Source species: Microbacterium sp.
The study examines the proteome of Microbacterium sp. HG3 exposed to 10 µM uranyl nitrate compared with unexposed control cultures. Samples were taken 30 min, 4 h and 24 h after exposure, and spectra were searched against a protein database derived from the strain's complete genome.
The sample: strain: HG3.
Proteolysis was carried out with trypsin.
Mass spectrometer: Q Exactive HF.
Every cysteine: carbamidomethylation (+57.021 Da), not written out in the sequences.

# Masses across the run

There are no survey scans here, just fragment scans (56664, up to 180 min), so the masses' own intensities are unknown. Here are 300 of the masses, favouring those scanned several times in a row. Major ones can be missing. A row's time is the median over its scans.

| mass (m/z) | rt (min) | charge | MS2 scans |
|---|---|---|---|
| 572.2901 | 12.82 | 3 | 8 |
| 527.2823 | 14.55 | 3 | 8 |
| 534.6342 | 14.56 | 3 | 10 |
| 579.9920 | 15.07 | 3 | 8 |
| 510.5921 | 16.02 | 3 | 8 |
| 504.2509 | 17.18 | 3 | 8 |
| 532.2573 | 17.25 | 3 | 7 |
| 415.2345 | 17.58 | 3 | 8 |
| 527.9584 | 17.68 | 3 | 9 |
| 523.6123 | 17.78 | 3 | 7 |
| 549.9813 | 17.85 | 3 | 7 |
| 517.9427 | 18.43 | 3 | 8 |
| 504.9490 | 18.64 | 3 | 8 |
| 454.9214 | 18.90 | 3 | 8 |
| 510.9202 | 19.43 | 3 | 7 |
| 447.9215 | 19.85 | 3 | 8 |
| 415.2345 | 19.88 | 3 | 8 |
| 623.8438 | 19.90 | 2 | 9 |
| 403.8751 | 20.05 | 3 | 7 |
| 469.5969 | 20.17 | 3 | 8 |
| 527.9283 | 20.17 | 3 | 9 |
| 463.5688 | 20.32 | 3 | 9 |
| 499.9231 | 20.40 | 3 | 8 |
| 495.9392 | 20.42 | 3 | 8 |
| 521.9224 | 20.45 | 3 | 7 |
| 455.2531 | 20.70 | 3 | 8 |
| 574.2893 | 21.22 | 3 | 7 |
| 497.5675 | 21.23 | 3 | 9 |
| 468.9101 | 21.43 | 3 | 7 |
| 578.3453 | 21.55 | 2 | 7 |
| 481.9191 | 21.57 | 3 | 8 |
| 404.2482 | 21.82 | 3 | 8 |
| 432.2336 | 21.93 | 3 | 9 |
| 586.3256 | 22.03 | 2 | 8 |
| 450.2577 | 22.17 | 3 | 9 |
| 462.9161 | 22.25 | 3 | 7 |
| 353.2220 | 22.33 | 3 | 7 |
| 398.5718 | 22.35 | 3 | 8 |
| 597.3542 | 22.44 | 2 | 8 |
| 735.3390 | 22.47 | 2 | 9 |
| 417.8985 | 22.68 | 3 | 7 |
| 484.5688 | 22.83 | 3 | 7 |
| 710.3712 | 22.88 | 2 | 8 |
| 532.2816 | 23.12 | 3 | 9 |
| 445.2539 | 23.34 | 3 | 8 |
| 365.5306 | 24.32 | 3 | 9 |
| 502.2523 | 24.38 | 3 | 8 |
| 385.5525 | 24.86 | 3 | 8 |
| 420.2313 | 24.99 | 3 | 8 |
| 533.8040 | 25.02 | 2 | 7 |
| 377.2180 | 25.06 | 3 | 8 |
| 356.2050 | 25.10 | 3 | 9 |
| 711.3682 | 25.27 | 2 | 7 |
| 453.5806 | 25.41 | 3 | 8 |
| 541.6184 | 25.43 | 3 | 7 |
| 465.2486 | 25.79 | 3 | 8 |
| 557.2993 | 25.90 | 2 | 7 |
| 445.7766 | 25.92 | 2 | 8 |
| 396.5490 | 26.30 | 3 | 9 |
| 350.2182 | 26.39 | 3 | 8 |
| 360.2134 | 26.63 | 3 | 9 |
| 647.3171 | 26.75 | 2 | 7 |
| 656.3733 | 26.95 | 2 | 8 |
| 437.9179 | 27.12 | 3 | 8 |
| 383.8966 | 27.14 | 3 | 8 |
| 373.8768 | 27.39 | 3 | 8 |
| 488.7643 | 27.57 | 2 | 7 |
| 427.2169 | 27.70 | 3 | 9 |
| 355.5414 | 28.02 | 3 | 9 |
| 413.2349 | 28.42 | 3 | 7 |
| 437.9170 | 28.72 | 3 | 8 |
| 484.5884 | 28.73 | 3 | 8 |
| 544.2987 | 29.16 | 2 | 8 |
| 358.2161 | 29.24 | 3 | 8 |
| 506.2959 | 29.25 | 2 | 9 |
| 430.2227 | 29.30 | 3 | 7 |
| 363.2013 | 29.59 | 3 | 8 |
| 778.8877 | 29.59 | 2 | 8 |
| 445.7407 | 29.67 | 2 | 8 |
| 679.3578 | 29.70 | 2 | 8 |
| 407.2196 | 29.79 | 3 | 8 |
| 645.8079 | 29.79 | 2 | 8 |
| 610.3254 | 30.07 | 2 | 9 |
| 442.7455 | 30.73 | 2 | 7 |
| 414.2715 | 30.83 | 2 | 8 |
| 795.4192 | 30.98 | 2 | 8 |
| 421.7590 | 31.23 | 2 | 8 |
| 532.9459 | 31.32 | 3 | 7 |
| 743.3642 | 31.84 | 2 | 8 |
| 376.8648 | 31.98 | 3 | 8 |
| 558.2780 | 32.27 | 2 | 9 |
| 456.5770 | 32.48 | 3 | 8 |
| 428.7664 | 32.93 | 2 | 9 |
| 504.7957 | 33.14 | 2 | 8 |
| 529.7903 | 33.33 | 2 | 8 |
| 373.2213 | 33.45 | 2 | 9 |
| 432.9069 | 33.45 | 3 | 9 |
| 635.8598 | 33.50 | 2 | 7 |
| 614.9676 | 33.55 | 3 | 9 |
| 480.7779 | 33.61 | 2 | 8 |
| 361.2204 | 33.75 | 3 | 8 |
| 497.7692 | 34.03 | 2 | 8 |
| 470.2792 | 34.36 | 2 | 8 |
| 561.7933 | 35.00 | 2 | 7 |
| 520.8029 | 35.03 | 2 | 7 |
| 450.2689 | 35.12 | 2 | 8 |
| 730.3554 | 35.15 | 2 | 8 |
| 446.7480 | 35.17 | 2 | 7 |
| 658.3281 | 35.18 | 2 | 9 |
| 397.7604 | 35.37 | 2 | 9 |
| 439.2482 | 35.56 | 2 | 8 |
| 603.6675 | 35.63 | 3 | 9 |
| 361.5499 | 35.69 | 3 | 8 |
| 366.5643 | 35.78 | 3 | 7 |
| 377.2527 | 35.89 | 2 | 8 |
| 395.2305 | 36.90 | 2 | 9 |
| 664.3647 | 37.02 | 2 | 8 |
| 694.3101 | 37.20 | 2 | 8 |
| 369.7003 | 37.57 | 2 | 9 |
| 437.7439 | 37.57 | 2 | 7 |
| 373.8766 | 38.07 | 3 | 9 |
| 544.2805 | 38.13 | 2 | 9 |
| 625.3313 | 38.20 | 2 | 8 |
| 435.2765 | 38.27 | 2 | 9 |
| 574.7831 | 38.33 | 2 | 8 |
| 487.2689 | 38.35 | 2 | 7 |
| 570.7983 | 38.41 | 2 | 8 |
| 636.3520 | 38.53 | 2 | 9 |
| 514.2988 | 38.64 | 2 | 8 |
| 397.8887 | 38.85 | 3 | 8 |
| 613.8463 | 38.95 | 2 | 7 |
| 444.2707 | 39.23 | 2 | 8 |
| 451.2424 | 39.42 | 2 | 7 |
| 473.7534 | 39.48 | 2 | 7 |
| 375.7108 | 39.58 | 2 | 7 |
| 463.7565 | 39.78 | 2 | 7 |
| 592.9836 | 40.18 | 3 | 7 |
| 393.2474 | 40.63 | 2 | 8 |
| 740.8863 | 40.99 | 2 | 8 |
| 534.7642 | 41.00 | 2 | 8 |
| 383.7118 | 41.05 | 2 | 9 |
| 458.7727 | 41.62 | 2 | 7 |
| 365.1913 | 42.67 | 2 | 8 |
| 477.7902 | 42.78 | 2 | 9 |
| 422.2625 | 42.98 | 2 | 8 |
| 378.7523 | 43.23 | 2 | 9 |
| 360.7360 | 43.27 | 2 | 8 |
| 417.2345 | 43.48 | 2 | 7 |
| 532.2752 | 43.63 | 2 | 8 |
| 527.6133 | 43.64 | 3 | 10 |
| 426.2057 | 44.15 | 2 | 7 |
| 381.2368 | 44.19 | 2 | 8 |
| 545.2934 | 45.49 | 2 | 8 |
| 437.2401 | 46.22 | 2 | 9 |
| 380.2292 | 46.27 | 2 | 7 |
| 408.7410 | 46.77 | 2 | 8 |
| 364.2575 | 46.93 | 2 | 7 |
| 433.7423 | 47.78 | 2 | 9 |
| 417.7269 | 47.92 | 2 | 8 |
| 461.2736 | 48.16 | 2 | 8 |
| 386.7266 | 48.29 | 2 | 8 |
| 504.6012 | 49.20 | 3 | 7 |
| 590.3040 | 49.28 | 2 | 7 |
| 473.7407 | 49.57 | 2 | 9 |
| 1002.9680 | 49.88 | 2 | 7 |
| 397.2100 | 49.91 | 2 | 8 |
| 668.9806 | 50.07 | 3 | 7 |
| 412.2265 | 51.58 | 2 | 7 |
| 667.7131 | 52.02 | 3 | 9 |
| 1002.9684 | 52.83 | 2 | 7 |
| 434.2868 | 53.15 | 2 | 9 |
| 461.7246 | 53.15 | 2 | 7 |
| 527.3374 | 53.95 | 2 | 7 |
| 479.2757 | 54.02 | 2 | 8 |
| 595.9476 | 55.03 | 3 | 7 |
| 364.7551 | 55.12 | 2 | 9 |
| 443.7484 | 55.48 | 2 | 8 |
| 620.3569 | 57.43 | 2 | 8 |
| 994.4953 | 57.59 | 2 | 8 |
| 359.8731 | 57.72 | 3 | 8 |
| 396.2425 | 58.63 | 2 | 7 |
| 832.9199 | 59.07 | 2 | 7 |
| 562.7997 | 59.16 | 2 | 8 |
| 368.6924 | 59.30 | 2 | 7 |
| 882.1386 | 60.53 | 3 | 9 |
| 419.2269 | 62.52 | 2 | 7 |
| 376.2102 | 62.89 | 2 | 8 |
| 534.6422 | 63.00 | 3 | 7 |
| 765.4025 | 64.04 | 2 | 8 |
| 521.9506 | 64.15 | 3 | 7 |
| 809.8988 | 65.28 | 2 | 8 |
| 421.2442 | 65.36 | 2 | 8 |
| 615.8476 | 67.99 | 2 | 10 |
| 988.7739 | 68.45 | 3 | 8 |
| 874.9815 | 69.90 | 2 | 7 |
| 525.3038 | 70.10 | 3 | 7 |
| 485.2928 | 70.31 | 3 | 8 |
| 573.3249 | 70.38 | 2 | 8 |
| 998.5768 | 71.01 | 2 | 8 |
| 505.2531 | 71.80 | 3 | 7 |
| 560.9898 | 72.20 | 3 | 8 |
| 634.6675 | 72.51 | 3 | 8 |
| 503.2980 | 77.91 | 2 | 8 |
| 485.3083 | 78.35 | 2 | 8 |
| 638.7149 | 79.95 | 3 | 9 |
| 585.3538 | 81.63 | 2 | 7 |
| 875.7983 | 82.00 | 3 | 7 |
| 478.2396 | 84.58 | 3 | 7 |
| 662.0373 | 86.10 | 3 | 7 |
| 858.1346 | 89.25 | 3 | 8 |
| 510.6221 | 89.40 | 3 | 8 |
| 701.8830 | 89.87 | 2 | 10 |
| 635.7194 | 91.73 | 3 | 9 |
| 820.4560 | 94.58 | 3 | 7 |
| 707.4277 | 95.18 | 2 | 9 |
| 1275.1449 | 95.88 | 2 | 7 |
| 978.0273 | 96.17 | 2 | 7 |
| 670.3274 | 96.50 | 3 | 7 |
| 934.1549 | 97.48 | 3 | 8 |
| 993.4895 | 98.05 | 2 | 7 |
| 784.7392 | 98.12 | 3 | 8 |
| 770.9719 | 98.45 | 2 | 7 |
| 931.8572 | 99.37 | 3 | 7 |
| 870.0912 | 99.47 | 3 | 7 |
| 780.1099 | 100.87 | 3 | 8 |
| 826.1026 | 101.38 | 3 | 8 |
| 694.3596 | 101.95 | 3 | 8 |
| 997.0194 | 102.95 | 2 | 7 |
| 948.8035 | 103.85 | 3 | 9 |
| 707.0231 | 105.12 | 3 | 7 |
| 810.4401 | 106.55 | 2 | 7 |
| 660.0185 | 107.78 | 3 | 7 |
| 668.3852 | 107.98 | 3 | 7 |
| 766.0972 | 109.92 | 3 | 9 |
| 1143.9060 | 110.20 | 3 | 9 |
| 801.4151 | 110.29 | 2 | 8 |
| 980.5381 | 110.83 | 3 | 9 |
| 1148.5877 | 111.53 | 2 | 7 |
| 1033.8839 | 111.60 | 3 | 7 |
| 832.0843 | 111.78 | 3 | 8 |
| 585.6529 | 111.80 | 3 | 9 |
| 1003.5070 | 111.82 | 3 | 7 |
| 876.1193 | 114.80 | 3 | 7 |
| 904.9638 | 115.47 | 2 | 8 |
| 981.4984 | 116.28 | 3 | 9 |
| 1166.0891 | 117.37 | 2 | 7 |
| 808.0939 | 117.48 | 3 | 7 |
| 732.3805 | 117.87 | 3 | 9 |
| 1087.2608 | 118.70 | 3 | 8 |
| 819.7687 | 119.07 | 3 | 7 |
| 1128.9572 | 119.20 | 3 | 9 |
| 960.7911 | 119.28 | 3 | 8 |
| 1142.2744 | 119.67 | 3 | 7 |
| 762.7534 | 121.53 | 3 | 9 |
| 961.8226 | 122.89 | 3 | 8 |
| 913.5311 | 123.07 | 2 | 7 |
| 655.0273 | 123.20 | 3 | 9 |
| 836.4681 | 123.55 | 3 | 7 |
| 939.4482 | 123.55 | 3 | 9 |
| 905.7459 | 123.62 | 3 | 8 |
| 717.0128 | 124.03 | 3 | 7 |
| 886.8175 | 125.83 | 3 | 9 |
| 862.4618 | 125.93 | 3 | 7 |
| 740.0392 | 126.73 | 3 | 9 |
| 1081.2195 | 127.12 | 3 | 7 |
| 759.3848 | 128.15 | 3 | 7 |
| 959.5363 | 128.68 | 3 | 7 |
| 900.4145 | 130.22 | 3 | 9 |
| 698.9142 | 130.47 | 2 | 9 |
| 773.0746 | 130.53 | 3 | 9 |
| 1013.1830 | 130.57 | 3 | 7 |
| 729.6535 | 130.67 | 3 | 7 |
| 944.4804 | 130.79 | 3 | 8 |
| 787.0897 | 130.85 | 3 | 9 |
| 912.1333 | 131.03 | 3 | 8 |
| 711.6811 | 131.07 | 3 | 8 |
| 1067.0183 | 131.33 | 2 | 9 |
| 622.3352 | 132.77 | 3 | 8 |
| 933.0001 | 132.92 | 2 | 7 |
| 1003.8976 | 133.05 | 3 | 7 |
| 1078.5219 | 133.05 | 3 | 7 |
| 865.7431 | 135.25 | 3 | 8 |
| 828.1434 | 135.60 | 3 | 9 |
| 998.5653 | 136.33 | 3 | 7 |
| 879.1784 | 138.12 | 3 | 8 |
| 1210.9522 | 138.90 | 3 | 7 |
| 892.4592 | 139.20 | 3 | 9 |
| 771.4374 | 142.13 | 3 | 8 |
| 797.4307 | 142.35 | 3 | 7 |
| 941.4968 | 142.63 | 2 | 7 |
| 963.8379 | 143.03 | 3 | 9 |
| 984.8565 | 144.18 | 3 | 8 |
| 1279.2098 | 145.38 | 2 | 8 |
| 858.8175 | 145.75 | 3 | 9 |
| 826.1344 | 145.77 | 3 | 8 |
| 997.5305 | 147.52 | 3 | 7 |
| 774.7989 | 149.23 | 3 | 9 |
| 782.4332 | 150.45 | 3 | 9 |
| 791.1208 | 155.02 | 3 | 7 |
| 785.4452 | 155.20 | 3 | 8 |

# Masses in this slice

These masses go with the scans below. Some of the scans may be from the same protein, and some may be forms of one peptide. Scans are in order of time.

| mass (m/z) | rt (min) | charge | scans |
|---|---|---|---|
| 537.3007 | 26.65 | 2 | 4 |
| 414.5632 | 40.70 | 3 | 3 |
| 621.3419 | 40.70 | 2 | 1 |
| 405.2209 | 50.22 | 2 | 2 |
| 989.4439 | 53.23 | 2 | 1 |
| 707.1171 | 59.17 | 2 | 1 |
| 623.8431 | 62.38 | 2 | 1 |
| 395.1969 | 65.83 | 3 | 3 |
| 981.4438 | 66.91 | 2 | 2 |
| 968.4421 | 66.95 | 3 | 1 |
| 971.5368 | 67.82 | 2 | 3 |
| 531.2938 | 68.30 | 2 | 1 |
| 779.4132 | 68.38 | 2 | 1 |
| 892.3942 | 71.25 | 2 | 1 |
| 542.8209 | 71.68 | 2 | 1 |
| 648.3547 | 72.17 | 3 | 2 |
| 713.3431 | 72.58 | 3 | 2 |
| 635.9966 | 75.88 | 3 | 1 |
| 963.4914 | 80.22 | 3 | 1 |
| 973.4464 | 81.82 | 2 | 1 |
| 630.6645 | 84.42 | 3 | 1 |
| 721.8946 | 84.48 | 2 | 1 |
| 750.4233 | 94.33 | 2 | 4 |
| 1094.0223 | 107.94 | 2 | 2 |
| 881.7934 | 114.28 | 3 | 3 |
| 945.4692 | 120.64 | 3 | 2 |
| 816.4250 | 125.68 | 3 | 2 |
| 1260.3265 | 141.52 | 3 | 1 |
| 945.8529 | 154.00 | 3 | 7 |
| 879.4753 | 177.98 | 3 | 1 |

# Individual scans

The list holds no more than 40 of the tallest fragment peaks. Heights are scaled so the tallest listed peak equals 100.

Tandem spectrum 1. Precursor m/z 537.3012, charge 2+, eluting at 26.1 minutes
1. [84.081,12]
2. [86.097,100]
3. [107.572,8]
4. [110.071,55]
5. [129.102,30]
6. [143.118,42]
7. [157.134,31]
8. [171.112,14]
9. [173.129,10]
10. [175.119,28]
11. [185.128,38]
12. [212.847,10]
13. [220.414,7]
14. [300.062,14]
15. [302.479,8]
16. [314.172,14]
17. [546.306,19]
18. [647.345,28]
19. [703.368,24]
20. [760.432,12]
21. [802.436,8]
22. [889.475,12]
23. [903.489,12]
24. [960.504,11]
Ions assigned: 175.119 y1+, 546.306 y6+, 647.345 y7+, 760.432 y8+, 889.475 y9+, 960.504 y10+, 185.128 b2+, 314.172 b3+, 157.134 a2+, 86.097 imm. L/I
Sequence: IAELTSAAAAR 98%

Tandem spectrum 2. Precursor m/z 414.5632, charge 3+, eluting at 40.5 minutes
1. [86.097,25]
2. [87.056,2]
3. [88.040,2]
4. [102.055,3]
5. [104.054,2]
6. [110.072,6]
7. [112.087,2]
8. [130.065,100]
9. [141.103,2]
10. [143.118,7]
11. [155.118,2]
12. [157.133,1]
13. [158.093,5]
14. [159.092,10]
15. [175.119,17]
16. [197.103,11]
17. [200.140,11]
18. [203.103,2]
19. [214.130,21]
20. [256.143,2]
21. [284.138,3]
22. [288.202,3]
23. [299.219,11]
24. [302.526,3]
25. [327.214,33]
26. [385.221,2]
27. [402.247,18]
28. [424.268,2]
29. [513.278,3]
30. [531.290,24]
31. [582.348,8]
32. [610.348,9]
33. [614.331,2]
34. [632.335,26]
Ions assigned: 175.119 y1+, 288.202 y2+, 402.247 y3+, 531.290 y4+, 632.335 y5+, 214.130 b2+, 327.214 b3+, 424.268 b4+, 610.348 b5+, 158.093 y1-NH3+, 385.221 y3-NH3+, 513.278 y4-H2O+, 614.331 y5-H2O+, 197.103 b2-NH3+, 299.219 a3+, 582.348 a5+, 256.143 int. PW-CO, 284.138 int. PW, 86.097 imm. L/I, 87.056 imm. N, 102.055 imm. E, 112.087 imm. R-NH3, 159.092 imm. W
Sequence: GRIPWTENLR 99%

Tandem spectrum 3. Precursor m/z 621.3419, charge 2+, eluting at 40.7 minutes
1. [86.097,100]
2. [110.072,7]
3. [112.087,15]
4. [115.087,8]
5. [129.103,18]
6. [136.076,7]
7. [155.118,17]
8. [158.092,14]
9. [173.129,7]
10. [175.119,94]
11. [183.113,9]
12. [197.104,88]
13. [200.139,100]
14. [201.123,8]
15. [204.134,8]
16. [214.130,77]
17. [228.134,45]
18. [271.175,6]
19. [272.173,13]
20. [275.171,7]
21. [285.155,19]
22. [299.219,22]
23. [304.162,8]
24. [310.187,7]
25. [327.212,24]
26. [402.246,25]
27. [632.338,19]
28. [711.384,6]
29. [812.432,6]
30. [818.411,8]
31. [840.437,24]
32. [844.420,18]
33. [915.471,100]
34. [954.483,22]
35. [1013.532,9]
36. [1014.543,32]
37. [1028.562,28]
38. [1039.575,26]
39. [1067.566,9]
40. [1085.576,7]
The same neutral mass as scan 2, at another charge and at about the same time. Recurring here: scan 2's b2+, b3+, y1+, y3+ and y5+.
Ions assigned: 175.119 y1+, 402.246 y3+, 632.338 y5+, 818.411 y6+, 915.471 y7+, 1028.562 y8+, 214.130 b2+, 327.212 b3+, 840.437 b7+, 954.483 b8+, 1067.566 b9+, 158.092 y1-NH3+, 271.175 y2-NH3+, 197.104 b2-NH3+, 310.187 b3-NH3+, 299.219 a3+, 1039.575 a9+, 200.139 int. NL-CO, 228.134 int. NL, 86.097 imm. L/I, 112.087 imm. R-NH3
Sequence: GRIPWTENLR 99%

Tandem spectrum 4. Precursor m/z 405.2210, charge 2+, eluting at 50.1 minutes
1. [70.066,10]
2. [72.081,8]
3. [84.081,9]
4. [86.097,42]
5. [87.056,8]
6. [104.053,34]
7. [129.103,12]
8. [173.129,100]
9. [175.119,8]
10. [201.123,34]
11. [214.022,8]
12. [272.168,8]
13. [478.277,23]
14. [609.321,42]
Ions assigned: 175.119 y1+, 478.277 y4+, 609.321 y5+, 201.123 b2+, 173.129 a2+, 72.081 imm. V, 86.097 imm. L/I, 104.053 imm. M
Sequence: SLMVGFR 98%

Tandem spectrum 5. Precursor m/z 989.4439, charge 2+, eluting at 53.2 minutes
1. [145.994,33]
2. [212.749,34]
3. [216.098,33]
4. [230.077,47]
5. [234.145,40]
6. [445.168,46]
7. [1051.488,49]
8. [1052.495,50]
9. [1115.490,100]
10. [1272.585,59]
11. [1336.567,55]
Ions assigned: 234.145 y2+, 1115.490 y9+, 216.098 b2+, 445.168 b4+, 1051.488 y9-CH4SO+, 230.077 int. ND, 1052.495 y9-CH4SO+ M+1
Sequence: TNDNVVGYPM(ox)M(ox)PVYMSK 50%; or TNDNVVGYPMM(ox)PVYM(ox)SK 20%; or TNDNVVGYPM(ox)MPVYM(ox)SK 20%
Localization is not certain.

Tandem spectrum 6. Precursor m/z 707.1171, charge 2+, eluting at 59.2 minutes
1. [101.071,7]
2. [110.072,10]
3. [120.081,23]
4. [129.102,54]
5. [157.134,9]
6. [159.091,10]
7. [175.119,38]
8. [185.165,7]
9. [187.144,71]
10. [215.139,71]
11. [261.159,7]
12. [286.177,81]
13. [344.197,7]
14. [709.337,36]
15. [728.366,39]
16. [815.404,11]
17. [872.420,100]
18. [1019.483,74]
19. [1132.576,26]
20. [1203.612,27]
Ions assigned: no assignments
Sequence: not identified

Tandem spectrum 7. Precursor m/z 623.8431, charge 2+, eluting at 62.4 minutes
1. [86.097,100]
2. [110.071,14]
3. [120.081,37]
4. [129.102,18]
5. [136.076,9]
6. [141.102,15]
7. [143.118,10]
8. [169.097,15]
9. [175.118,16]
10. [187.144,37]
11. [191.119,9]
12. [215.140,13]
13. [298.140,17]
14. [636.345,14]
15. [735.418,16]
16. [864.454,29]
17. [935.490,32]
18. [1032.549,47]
Ions assigned: 175.118 y1+, 636.345 y5+, 735.418 y6+, 864.454 y7+, 935.490 y8+, 1032.549 y9+, 215.140 b2+, 187.144 a2+, 141.102 int. PA-CO, 169.097 int. PA, 298.140 int. PAE, 86.097 imm. L/I, 136.076 imm. Y
Sequence: ITPAEVNAYLR 50%; or LTPAEVNAYLR 50%
Leucine and isoleucine cannot be told apart here.

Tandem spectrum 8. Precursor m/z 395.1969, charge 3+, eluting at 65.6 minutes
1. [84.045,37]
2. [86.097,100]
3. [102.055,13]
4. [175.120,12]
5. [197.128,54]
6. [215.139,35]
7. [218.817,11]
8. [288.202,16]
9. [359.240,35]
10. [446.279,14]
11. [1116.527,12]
Ions assigned: 175.120 y1+, 288.202 y2+, 215.139 b2+, 197.128 b2-H2O+, 86.097 imm. L/I
Sequence: TLDAHDADGIR 45%

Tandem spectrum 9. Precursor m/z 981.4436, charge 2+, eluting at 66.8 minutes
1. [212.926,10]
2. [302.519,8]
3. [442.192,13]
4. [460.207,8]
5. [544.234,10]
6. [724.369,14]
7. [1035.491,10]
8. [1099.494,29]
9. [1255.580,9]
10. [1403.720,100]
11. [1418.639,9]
Ions assigned: 724.369 y6+, 1099.494 y9+, 1418.639 y12+, 544.234 b5+, 1255.580 y11-CH4SO+
Sequence: TNDNVVGYPM(ox)MPVYMSK 30%; or TNDNVVGYPMM(ox)PVYMSK 30%
Localization is not certain.

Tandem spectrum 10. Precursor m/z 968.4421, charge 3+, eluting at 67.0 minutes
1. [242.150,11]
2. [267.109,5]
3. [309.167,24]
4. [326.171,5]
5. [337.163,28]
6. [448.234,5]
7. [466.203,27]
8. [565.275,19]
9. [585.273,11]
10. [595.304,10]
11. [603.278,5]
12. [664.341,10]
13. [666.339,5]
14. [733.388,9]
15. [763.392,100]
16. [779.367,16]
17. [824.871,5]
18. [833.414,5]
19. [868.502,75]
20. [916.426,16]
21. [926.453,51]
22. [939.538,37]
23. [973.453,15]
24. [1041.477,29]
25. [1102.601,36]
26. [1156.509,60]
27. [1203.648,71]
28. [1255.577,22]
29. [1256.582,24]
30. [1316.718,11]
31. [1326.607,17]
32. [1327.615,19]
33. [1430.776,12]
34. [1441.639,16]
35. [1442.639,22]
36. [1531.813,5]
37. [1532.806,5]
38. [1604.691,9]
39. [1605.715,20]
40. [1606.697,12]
Ions assigned: 448.234 y3+, 595.304 y4+, 666.339 y5+, 763.392 y6+, 926.453 y7+, 1041.477 y8+, 1156.509 y9+, 1255.577 y10+, 1326.607 y11+, 1441.639 y12+, 1604.691 y13+, 337.163 b4+, 466.203 b5+, 565.275 b6+, 664.341 b7+, 779.367 b8+, 916.426 b9+, 973.453 b10+, 309.167 a4+, 267.109 int. HE, 326.171 int. PVE, 1256.582 y10+ M+1, 1327.615 y11+ M+1, 1442.639 y12+ M+1
Sequence: AAGHEVVDHGPVEYDAVDDYPAFCIR picked at isotope +1 99%

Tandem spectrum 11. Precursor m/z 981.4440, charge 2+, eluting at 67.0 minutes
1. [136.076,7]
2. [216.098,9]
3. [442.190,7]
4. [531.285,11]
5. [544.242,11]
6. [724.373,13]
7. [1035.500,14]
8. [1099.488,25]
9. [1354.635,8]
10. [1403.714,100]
Ions assigned: 724.373 y6+, 1099.488 y9+, 216.098 b2+, 544.242 b5+, 1035.500 y9-CH4SO+, 136.076 imm. Y
Sequence: TNDNVVGYPM(ox)MPVYMSK 45%; or TNDNVVGYPMM(ox)PVYMSK 40%
Localization is not certain.

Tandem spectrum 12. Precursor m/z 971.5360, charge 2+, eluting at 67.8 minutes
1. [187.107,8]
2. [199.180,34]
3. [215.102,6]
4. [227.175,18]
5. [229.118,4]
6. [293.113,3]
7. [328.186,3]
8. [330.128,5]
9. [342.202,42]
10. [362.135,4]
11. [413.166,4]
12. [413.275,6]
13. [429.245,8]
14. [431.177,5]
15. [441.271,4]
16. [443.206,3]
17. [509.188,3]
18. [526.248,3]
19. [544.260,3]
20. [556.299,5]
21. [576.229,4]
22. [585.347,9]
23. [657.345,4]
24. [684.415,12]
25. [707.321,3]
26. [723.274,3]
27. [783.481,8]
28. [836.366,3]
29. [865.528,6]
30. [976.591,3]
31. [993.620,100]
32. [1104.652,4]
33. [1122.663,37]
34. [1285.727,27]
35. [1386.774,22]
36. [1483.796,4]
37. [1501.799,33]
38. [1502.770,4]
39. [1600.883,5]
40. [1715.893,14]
Ions assigned: 429.245 y4+, 585.347 y5+, 684.415 y6+, 783.481 y7+, 993.620 y9+, 1122.663 y10+, 1285.727 y11+, 1386.774 y12+, 1501.799 y13+, 1600.883 y14+, 1715.893 y15+, 227.175 b2+, 342.202 b3+, 441.271 b4+, 556.299 b5+, 657.345 b6+, 976.591 y9-NH3+, 1104.652 y10-H2O+, 1483.796 y13-H2O+, 199.180 a2+, 413.275 a4+, 187.107 int. DV-CO, 215.102 int. DV, 229.118 int. ID, 293.113 int. YE, 328.186 int. IDV, 330.128 int. DVD, 431.177 int. DVDT, 509.188 int. DTYE
Sequence: LIDVDTYEPLVVRPNAK 99%

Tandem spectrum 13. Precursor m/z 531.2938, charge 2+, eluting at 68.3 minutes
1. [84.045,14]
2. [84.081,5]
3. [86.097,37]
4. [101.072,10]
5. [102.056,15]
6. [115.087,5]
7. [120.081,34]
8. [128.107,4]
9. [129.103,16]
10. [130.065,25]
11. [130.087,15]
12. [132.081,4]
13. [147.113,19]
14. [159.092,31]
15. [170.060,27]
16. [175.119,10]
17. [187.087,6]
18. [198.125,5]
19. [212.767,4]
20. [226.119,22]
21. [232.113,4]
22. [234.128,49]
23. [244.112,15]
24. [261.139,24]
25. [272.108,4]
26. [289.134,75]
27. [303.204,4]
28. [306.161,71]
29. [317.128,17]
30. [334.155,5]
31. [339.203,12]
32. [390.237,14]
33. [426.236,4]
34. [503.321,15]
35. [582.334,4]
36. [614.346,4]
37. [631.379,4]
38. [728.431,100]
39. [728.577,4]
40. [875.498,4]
Ions assigned: 147.113 y1+, 303.204 y3+, 390.237 y4+, 503.321 y5+, 631.379 y6+, 728.431 y7+, 875.498 y8+, 334.155 b2+, 129.103 y1-H2O+, 130.087 y1-NH3+, 614.346 y6-NH3+, 306.161 a2+, 198.125 int. PQ-CO, 226.119 int. PQ, 339.203 int. PQL, 426.236 int. PQLS, 84.045 imm. Q-NH3, 84.081 imm. K-NH3, 86.097 imm. L/I, 101.072 imm. Q, 120.081 imm. F, 159.092 imm. W
Sequence: WFPQLSGVK 99%

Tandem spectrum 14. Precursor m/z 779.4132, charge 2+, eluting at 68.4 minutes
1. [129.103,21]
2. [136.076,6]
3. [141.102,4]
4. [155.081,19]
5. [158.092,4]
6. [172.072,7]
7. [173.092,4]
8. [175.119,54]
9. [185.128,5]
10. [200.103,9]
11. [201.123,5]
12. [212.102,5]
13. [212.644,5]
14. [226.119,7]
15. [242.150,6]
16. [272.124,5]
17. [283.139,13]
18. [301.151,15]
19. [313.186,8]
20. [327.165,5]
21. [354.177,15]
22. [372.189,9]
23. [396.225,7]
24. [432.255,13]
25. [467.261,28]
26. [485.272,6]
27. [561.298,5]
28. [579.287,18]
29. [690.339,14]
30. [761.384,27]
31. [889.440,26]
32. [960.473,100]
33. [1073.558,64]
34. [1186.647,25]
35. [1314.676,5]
Ions assigned: 175.119 y1+, 432.255 y4+, 561.298 y5+, 690.339 y6+, 761.384 y7+, 889.440 y8+, 960.473 y9+, 1073.558 y10+, 1186.647 y11+, 173.092 b2+, 301.151 b4+, 372.189 b5+, 485.272 b6+, 158.092 y1-NH3+, 155.081 b2-H2O+, 226.119 b3-H2O+, 283.139 b4-H2O+, 354.177 b5-H2O+, 467.261 b6-H2O+, 185.128 int. AL, 200.103 int. AQ, 201.123 int. VT, 242.150 int. GAL, 313.186 int. LAQ
Sequence: ATAGALLAQAEEGVTR 99%

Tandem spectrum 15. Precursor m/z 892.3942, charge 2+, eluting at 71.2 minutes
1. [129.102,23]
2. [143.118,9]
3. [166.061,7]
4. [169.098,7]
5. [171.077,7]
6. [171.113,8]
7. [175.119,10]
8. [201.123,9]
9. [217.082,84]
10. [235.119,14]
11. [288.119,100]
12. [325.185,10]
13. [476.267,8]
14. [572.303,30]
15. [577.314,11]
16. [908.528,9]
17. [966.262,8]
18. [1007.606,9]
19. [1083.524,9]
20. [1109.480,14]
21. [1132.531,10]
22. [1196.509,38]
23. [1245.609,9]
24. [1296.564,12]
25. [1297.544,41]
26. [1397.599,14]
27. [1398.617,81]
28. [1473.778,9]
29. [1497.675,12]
Ions assigned: 175.119 y1+, 476.267 y4+, 577.314 y5+, 1296.564 y11+, 1397.599 y12+, 217.082 b2+, 288.119 b3+
Sequence: TDAVTTSDDWDTLGMR 90%

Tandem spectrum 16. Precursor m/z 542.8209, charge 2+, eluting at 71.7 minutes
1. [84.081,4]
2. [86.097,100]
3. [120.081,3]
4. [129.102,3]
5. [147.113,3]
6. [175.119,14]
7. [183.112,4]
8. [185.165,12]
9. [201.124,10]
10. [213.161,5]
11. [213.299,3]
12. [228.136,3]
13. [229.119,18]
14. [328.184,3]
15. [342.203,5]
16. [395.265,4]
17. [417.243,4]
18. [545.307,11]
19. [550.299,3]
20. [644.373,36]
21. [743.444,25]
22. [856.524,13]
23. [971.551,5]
Ions assigned: 175.119 y1+, 417.243 y3+, 545.307 y4+, 644.373 y5+, 743.444 y6+, 856.524 y7+, 971.551 y8+, 229.119 b2+, 342.203 b3+, 201.124 a2+, 185.165 int. LV-CO, 213.161 int. LV, 228.136 int. VQ, 86.097 imm. L/I
Sequence: LDLVVQLER 99%

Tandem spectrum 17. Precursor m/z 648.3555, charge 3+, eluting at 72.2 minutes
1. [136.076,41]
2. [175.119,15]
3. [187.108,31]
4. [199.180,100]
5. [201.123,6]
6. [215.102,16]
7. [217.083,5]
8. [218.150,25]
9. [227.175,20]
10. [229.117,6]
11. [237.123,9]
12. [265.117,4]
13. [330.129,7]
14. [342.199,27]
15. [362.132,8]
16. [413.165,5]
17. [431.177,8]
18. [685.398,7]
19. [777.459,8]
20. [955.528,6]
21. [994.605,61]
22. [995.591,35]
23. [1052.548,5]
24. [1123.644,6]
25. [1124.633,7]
Against scan 12, this peptide measures about 0.99 Da heavier. The peaks in common include that scan's b2+ and b3+. Shifted by that mass: scan 12's y6+ to 685.398, y9+ to 994.605, y10+ to 1123.644.
Ions assigned: 218.150 y2+, 685.398 y6+, 994.605 y9+, 1123.644 y10+, 227.175 b2+, 342.199 b3+, 201.123 y2-NH3+, 199.180 a2+, 187.108 int. DV-CO, 215.102 int. DV, 217.083 int. DT, 229.117 int. ID, 237.123 int. TY-CO, 265.117 int. TY, 330.129 int. DVD, 431.177 int. DVDT, 136.076 imm. Y
Sequence: LIDVDTYEPLVVRPN(deam)AK 85%

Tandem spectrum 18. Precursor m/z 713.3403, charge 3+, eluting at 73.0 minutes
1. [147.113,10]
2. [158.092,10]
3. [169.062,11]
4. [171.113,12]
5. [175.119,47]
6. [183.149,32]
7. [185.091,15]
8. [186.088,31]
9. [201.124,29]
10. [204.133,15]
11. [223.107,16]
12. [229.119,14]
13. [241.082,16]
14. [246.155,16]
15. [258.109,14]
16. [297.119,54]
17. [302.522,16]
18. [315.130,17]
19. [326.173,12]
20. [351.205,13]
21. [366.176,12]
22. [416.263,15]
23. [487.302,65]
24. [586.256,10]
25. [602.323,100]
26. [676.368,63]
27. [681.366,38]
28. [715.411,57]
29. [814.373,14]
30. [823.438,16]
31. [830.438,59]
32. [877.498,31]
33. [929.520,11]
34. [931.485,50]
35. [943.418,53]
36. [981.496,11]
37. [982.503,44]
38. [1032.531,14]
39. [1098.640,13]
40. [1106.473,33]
Ions assigned: 175.119 y1+, 246.155 y2+, 416.263 y4+, 487.302 y5+, 602.323 y6+, 715.411 y7+, 830.438 y8+, 931.485 y9+, 1032.531 y10+, 229.119 b2+, 366.176 b3+, 586.256 b5+, 814.373 b7+, 943.418 b8+, 1106.473 b9+, 158.092 y1-NH3+, 201.124 a2+, 171.113 int. AV, 258.109 int. DAA
Sequence: VEHGYLDEYTTDLDAAVAR 99%
Probable second peptide in the scan: EGQEGTFPLDFGK (2+, m/z 712.84): 147.113 y1+, 204.133 y2+, 315.130 b3+, 351.205 y3+, 676.368 y6+, 823.438 y7+

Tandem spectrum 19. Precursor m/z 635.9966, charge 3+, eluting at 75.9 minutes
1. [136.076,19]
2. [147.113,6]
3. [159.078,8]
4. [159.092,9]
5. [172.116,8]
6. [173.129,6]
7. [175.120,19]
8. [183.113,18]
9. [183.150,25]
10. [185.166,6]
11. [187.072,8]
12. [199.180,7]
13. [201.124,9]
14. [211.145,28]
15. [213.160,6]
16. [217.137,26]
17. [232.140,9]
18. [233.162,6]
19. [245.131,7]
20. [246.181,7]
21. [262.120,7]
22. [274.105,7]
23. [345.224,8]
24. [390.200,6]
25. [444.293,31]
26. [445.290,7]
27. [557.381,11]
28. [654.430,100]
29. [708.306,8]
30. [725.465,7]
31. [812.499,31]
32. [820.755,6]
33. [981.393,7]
Ions assigned: 175.120 y1+, 232.140 y2+, 345.224 y3+, 444.293 y4+, 557.381 y5+, 654.430 y6+, 725.465 y7+, 812.499 y8+, 262.120 b2+, 708.306 b6+, 981.393 b9+, 159.078 int. AS, 173.129 int. LS-CO, 183.113 int. LS-H2O, 183.150 int. PI-CO, 185.166 int. IV-CO, 187.072 int. GE, 201.124 int. LS, 211.145 int. PI, 213.160 int. IV, 274.105 int. SGE
Sequence: FNEM(ox)VASGELSAPIVIGR 99%

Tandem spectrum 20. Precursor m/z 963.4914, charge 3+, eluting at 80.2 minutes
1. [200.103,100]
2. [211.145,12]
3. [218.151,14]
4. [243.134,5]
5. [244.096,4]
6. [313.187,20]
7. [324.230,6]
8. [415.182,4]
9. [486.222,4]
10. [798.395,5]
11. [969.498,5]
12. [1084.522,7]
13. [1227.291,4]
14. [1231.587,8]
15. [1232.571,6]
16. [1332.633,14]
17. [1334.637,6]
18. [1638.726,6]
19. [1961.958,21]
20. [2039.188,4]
Ions assigned: no assignments
Sequence: no peptide assigned
Part of the spectrum fits: AQLEGDALKPLISSMTFDTKEETYAK (3+, m/z 962.82): 200.103 b2+, 218.151 y2+, 313.187 b3+, 798.395 b8+, 1084.522 y9+, 1231.587 y10+, 1332.633 y11+

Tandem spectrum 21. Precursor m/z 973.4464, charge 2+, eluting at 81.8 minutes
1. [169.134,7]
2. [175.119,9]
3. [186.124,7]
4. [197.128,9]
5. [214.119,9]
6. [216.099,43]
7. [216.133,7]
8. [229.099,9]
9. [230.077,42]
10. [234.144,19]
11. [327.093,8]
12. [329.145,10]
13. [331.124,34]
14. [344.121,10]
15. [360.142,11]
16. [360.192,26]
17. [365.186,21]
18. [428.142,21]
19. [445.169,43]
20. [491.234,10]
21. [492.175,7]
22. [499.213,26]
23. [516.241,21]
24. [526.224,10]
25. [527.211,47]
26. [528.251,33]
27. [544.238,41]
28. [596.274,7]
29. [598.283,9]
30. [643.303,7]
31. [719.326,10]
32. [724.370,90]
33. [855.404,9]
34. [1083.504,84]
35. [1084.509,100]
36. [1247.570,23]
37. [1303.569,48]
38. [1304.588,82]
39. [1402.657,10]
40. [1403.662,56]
Ions assigned: 234.144 y2+, 365.186 y3+, 528.251 y4+, 724.370 y6+, 855.404 y7+, 1083.504 y9+, 1303.569 y11+, 1402.657 y12+, 216.099 b2+, 331.124 b3+, 445.169 b4+, 544.238 b5+, 643.303 b6+, 216.133 y2-H2O+, 428.142 b4-NH3+, 526.224 b5-H2O+, 527.211 b5-NH3+, 516.241 a5+, 169.134 int. PV-CO, 186.124 int. NV-CO, 197.128 int. PV, 214.119 int. NV, 229.099 int. PM, 230.077 int. ND, 329.145 int. DNV, 344.121 int. NDN, 360.142 int. PMM, 360.192 int. PVY, 491.234 int. MPVY, 719.326 int. PMMPVY, 1084.509 y9+ M+1
Sequence: TNDNVVGYPMMPVYMSK 99%

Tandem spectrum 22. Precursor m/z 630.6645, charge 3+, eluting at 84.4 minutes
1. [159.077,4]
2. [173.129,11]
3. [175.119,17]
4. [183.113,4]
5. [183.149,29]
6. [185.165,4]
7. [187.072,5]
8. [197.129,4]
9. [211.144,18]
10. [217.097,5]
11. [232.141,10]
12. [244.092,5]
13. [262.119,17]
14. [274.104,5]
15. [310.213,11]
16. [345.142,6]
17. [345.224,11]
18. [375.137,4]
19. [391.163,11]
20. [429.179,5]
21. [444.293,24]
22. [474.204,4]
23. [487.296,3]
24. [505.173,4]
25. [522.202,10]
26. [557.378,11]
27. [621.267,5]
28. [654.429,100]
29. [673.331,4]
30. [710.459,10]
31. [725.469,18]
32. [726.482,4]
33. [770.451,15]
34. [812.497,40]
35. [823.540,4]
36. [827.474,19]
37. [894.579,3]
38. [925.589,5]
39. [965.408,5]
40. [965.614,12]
Against scan 19, the neutral mass is about 16.00 Da lighter. The peaks in common include that scan's y1+, y2+, y3+, y4+, y5+, y6+, y7+ and y8+. Moved by the same mass: that scan's b9+ to 965.408.
Ions assigned: 175.119 y1+, 232.141 y2+, 345.224 y3+, 444.293 y4+, 557.378 y5+, 654.429 y6+, 725.469 y7+, 812.497 y8+, 925.589 y9+, 262.119 b2+, 391.163 b3+, 522.202 b4+, 621.267 b5+, 965.408 b9+, 505.173 b4-NH3+, 159.077 int. AS, 183.149 int. PI-CO, 187.072 int. GE, 211.144 int. PI, 244.092 int. NE, 274.104 int. SGE, 310.213 int. PIV, 345.142 int. ASGE, 375.137 int. NEM, 474.204 int. NEMV
Sequence: FNEMVASGELSAPIVIGR 99%
Probable second peptide in the scan: LRDLIVIAAVGPGASAVLR (3+, m/z 631.06): 710.459 b6+, 770.451 y8+, 823.540 b7+, 827.474 y9+, 894.579 b8+, 965.614 b9+

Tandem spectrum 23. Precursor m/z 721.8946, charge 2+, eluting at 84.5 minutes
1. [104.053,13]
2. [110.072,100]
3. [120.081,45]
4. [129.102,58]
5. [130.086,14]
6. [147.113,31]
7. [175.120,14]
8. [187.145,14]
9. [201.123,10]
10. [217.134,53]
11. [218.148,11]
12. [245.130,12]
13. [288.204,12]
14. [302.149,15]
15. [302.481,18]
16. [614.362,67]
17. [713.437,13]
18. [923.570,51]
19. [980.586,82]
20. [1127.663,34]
Ions assigned: 175.120 y1+, 288.204 y2+, 614.362 y6+, 713.437 y7+, 923.570 y9+, 980.586 y10+, 1127.663 y11+, 217.134 int. PF-CO, 245.130 int. PF, 302.149 int. PFG, 104.053 imm. M, 120.081 imm. F
Sequence: MSPFGPLVGTAPLR 99%

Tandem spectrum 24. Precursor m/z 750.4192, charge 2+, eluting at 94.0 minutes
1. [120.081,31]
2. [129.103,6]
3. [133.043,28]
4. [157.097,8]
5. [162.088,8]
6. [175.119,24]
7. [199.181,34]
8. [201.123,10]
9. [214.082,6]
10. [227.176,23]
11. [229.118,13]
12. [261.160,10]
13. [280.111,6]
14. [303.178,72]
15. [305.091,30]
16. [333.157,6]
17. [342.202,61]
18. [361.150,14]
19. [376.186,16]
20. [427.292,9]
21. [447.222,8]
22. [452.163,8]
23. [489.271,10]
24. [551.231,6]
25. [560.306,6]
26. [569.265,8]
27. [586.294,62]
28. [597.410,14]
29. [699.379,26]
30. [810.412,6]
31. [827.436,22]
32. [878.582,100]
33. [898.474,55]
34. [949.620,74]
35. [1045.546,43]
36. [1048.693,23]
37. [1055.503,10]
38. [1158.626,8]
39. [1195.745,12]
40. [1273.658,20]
Ions assigned: 175.119 y1+, 303.178 y2+, 586.294 y5+, 699.379 y6+, 827.436 y7+, 898.474 y8+, 1045.546 y9+, 1158.626 y10+, 1273.658 y11+, 227.176 b2+, 342.202 b3+, 569.265 y5-NH3+, 810.412 y7-NH3+, 199.181 a2+, 201.123 int. LD-CO, 229.118 int. LD, 261.160 int. LF, 376.186 int. DLF, 447.222 int. DLFA, 489.271 int. LDLF, 120.081 imm. F
Sequence: LLDLFAQLPADQR 90%
Probable second peptide in the scan: SGCFVAPAIPVLLR (2+, m/z 750.42): 305.091 b3+, 452.163 b4+, 551.231 b5+, 597.410 y5+, 878.582 y8+, 949.620 y9+, 1048.693 y10+

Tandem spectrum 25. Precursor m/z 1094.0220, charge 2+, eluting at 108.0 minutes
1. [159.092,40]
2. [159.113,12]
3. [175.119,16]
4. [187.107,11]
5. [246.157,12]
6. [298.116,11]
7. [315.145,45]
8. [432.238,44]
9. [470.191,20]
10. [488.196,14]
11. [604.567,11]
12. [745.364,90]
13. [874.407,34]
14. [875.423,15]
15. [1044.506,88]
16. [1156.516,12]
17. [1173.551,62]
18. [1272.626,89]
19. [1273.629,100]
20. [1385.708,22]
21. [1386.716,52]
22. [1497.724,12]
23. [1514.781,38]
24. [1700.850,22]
Ions assigned: 175.119 y1+, 246.157 y2+, 432.238 y3+, 745.364 y6+, 874.407 y7+, 1044.506 y9+, 1173.551 y10+, 1272.626 y11+, 1385.708 y12+, 187.107 b2+, 488.196 b5+, 1156.516 y10-NH3+, 470.191 b5-H2O+, 159.113 a2+, 315.145 int. WQ, 159.092 imm. W, 1273.629 y11+ M+1
Sequence: SVDGEWQIVEGLEPTDWAR 99%

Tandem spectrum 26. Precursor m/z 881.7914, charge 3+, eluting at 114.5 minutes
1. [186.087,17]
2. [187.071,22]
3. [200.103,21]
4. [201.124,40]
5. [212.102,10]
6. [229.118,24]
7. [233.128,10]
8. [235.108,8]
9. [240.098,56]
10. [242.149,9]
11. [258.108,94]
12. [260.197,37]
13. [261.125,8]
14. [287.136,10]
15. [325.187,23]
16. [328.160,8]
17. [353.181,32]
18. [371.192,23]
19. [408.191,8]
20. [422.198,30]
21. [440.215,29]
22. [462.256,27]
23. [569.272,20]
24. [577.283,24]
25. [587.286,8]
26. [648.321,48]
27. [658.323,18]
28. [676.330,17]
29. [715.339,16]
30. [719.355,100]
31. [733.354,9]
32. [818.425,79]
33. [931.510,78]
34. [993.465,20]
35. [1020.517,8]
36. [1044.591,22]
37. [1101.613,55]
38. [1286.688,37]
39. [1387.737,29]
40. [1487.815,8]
Ions assigned: no assignments
Sequence: unknown

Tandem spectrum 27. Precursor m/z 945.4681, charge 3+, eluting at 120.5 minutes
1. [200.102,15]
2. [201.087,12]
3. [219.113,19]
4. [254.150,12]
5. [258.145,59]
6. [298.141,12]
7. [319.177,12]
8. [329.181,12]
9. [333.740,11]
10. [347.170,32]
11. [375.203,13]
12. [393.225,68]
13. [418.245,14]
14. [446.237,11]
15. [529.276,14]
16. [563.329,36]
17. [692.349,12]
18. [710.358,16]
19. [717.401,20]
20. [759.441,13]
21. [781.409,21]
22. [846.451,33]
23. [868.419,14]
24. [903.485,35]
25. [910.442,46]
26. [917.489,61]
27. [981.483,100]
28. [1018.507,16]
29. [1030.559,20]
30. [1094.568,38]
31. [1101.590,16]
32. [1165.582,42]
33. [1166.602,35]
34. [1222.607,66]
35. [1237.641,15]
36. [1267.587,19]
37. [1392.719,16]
Ions assigned: 393.225 y3+, 563.329 y5+, 781.409 y7+, 910.442 y8+, 981.483 y9+, 1094.568 y10+, 1165.582 y11+, 692.349 y13++, 200.102 b3+, 347.170 b4+, 446.237 b5+, 710.358 b7+, 868.419 b9+, 1267.587 b13+, 717.401 y7-CH4SO+, 1030.559 y10-CH4SO+, 529.276 b6-H2O+, 319.177 a4+, 418.245 a5+, 201.087 int. AE, 219.113 int. FA, 329.181 int. GTGL, 375.203 int. AGFV
Sequence: AAGFVTYGTGLDNPSFAAIAEAM(ox)GIFAR 99%
Probable second peptide in the scan: SVAIAPAEVEGAFAEGLGFDGSAIEGLTR (3+, m/z 945.49): 258.145 b3+, 903.485 y9+, 1018.507 y10+, 1222.607 y12+

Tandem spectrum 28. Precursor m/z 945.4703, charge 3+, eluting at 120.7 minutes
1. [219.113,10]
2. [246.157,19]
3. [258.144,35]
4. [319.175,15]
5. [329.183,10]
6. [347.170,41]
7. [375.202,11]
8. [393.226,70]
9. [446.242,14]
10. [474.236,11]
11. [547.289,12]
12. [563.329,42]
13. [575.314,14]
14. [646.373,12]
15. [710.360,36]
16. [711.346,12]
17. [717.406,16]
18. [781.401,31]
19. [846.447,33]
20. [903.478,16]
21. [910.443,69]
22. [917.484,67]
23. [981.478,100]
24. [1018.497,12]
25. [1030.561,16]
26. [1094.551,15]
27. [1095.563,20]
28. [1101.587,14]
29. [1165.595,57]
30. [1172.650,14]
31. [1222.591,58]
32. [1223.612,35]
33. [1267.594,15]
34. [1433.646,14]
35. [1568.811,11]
Same precursor as scan 27 and at about the same time. Recurring here: that scan's b13+, y3+, y5+, y7+, y8+, y9+, y10+ and y11+.
Ions assigned: 246.157 y2+, 393.226 y3+, 563.329 y5+, 781.401 y7+, 910.443 y8+, 981.478 y9+, 1094.551 y10+, 1165.595 y11+, 347.170 b4+, 446.242 b5+, 547.289 b6+, 710.360 b7+, 1267.594 b13+, 717.406 y7-CH4SO+, 846.447 y8-CH4SO+, 917.484 y9-CH4SO+, 1030.561 y10-CH4SO+, 1433.646 b15-H2O+, 319.175 a4+, 219.113 int. FA, 329.183 int. GTGL, 375.202 int. AGFV, 474.236 int. PSFAA
Sequence: AAGFVTYGTGLDNPSFAAIAEAM(ox)GIFAR 90%

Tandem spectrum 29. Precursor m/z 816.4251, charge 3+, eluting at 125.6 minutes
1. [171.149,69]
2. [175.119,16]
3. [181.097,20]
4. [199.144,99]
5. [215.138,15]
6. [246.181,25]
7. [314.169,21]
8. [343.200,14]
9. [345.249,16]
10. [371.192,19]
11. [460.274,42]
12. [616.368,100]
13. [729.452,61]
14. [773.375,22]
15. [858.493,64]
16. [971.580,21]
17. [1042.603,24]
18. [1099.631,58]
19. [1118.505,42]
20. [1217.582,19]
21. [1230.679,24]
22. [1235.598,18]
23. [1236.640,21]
Ions assigned: 246.181 y2+, 345.249 y3+, 460.274 y4+, 616.368 y6+, 729.452 y7+, 858.493 y8+, 971.580 y9+, 1042.603 y10+, 1099.631 y11+, 1230.679 y12+, 199.144 b2+, 1118.505 b11+, 1217.582 b12+, 773.375 b8-H2O+, 171.149 a2+, 314.169 int. ALE, 371.192 int. GALE
Sequence: VVMTGAMTPTEVMGALELGVDVVK 99%

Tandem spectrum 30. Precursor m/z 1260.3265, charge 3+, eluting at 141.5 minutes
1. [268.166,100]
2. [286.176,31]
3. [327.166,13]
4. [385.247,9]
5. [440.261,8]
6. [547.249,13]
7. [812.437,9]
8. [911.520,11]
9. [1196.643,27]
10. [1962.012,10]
Ions assigned: 812.437 y7+, 911.520 y8+, 1196.643 y11+, 1962.012 y18+, 286.176 b3+, 385.247 b4+, 268.166 b3-H2O+, 327.166 int. PQT
Sequence: ATIVPQTGYPYLIETAVTYTLTADGIDVAHTLTNR 60%

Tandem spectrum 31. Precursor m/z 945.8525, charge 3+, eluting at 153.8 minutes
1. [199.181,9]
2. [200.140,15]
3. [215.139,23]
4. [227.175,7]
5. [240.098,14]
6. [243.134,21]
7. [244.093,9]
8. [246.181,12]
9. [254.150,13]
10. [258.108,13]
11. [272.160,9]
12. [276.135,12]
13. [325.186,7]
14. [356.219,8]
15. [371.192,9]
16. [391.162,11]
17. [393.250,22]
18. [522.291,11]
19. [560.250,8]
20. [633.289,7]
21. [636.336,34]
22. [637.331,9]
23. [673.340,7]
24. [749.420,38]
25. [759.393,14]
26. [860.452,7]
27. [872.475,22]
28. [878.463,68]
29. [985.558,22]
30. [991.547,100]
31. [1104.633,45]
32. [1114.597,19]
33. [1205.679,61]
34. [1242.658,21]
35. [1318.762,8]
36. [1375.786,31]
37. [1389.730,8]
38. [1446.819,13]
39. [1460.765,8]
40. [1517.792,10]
Ions assigned: 246.181 y2+, 393.250 y3+, 522.291 y4+, 636.336 y5+, 749.420 y6+, 878.463 y7+, 991.547 y8+, 1104.633 y9+, 1205.679 y10+, 1318.762 y11+, 1375.786 y12+, 1446.819 y13+, 200.140 b2+, 759.393 b7+, 872.475 b8+, 985.558 b9+, 1114.597 b10+, 1242.658 b11+, 1389.730 b12+, 1460.765 b13+, 1517.792 b14+, 860.452 y7-H2O+, 371.192 b7-H2O++, 199.181 int. LL-CO, 215.139 int. LT, 227.175 int. LL, 240.098 int. EQ-H2O, 243.134 int. EL, 244.093 int. NE, 254.150 int. GLT-H2O, 258.108 int. EQ, 272.160 int. GLT, 276.135 int. QF, 356.219 int. ELL, 391.162 int. NEF
Sequence: AKLSTEELLEQFAGLTLIELNEFVK 99%

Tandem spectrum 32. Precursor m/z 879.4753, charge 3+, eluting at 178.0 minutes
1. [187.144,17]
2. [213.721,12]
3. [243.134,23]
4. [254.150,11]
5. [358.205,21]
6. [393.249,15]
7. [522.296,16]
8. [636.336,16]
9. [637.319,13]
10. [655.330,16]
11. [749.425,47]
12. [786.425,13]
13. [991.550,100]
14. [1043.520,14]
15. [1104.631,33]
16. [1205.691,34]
Compared with scan 31, the neutral mass is about 199.13 Da lighter. Recurring here: that scan's y3+, y4+, y5+, y6+, y8+, y9+ and y10+. Shifted by that mass: scan 31's b9+ to 786.425 (b7+ here), b11+ to 1043.520 (b9+ here).
Ions assigned: 393.249 y3+, 522.296 y4+, 636.336 y5+, 749.425 y6+, 991.550 y8+, 1104.631 y9+, 1205.691 y10+, 786.425 b7+, 1043.520 b9+, 655.330 b6-H2O+, 243.134 int. EL
Sequence: LSTEELLEQFAGLTLIELNEFVK 90%

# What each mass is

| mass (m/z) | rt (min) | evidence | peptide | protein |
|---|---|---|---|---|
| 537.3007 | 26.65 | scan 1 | IAELTSAAAAR | - |
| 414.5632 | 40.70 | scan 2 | GRIPWTENLR | Cytochrome bc1 complex cytochrome b subunit (A0AAD3X5L8) |
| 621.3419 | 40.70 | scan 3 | GRIPWTENLR | Cytochrome bc1 complex cytochrome b subunit (A0AAD3X5L8) |
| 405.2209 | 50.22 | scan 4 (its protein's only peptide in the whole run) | SLMVGFR | nudC (rests on one peptide) |
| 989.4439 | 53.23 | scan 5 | TNDNVVGYPM(ox)M(ox)PVYMSK (site uncertain) | Cytochrome bc1 complex cytochrome b subunit (A0AAD3X5L8) |
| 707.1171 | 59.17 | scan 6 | unassigned | - |
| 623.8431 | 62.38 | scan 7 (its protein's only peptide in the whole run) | ITPAEVNAYLR (I or L uncertain) | DNA topoisomerase (A0AAJ5V6L3) (rests on one peptide) |
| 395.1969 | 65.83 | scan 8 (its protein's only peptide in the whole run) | TLDAHDADGIR (only a guess) | Uncharacterized protein (A0A147EYQ9), if the peptide is right (rests on one peptide) |
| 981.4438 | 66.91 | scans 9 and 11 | TNDNVVGYPM(ox)MPVYMSK (site uncertain) | Cytochrome bc1 complex cytochrome b subunit (A0AAD3X5L8) |
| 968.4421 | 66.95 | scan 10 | AAGHEVVDHGPVEYDAVDDYPAFCIR picked at isotope +1 | - |
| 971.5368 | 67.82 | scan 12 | LIDVDTYEPLVVRPNAK | Cytochrome bc1 complex cytochrome b subunit (A0AAD3X5L8) |
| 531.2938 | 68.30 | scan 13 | WFPQLSGVK | Acyl-CoA/acyl-ACP dehydrogenase (A0AAJ5SKD5) |
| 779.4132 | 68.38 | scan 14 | ATAGALLAQAEEGVTR | - |
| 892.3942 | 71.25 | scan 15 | TDAVTTSDDWDTLGMR | Acyl-CoA/acyl-ACP dehydrogenase (A0AAJ5SKD5) |
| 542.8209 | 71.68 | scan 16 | LDLVVQLER | - |
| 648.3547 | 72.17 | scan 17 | LIDVDTYEPLVVRPN(deam)AK | Cytochrome bc1 complex cytochrome b subunit (A0AAD3X5L8) |
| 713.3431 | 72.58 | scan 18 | VEHGYLDEYTTDLDAAVAR | hutU |
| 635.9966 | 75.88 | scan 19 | FNEM(ox)VASGELSAPIVIGR | hutU |
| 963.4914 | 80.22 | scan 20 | unassigned | - |
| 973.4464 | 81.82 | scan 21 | TNDNVVGYPMMPVYMSK | Cytochrome bc1 complex cytochrome b subunit (A0AAD3X5L8) |
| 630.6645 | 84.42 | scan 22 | FNEMVASGELSAPIVIGR | hutU |
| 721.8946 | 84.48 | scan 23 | MSPFGPLVGTAPLR | - |
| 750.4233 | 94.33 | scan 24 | LLDLFAQLPADQR | - |
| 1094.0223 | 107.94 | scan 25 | SVDGEWQIVEGLEPTDWAR | - |
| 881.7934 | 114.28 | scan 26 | unassigned | - |
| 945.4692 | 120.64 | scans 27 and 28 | AAGFVTYGTGLDNPSFAAIAEAM(ox)GIFAR | - |
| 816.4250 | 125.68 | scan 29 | VVMTGAMTPTEVMGALELGVDVVK | - |
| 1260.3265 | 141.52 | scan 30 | ATIVPQTGYPYLIETAVTYTLTADGIDVAHTLTNR (uncertain) | - |
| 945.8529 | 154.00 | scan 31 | AKLSTEELLEQFAGLTLIELNEFVK | rplL |
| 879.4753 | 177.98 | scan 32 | LSTEELLEQFAGLTLIELNEFVK | rplL |

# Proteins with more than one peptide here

- Scans 2, 3, 5, 11, 12, 17 and 21: 3 peptides of Cytochrome bc1 complex cytochrome b subunit (F6W70_10200, A0AAD3X5L8, Microbacterium maritypicum). These scans cover residues 256-272 and 487-513 of its 603 residues. Scan 9 may belong here too.
- Scans 13 and 15: 2 peptides of Acyl-CoA/acyl-ACP dehydrogenase (PWF71_12185, A0AAJ5SKD5, Microbacterium maritypicum). These scans cover residues 184-199 and 315-323 of its 386 residues.
- Scans 18, 19 and 22: 2 peptides of Urocanate hydratase (hutU, A0AAJ6ANV2, Microbacterium maritypicum). These scans cover residues 207-225 and 424-441 of its 554 residues.
- Scans 31 and 32: 2 peptides of 50S ribosomal protein L7/L12 (rplL, A0ACD4B4M9, Microbacterium maritypicum). These scans cover residues 2-26 of its 127 residues.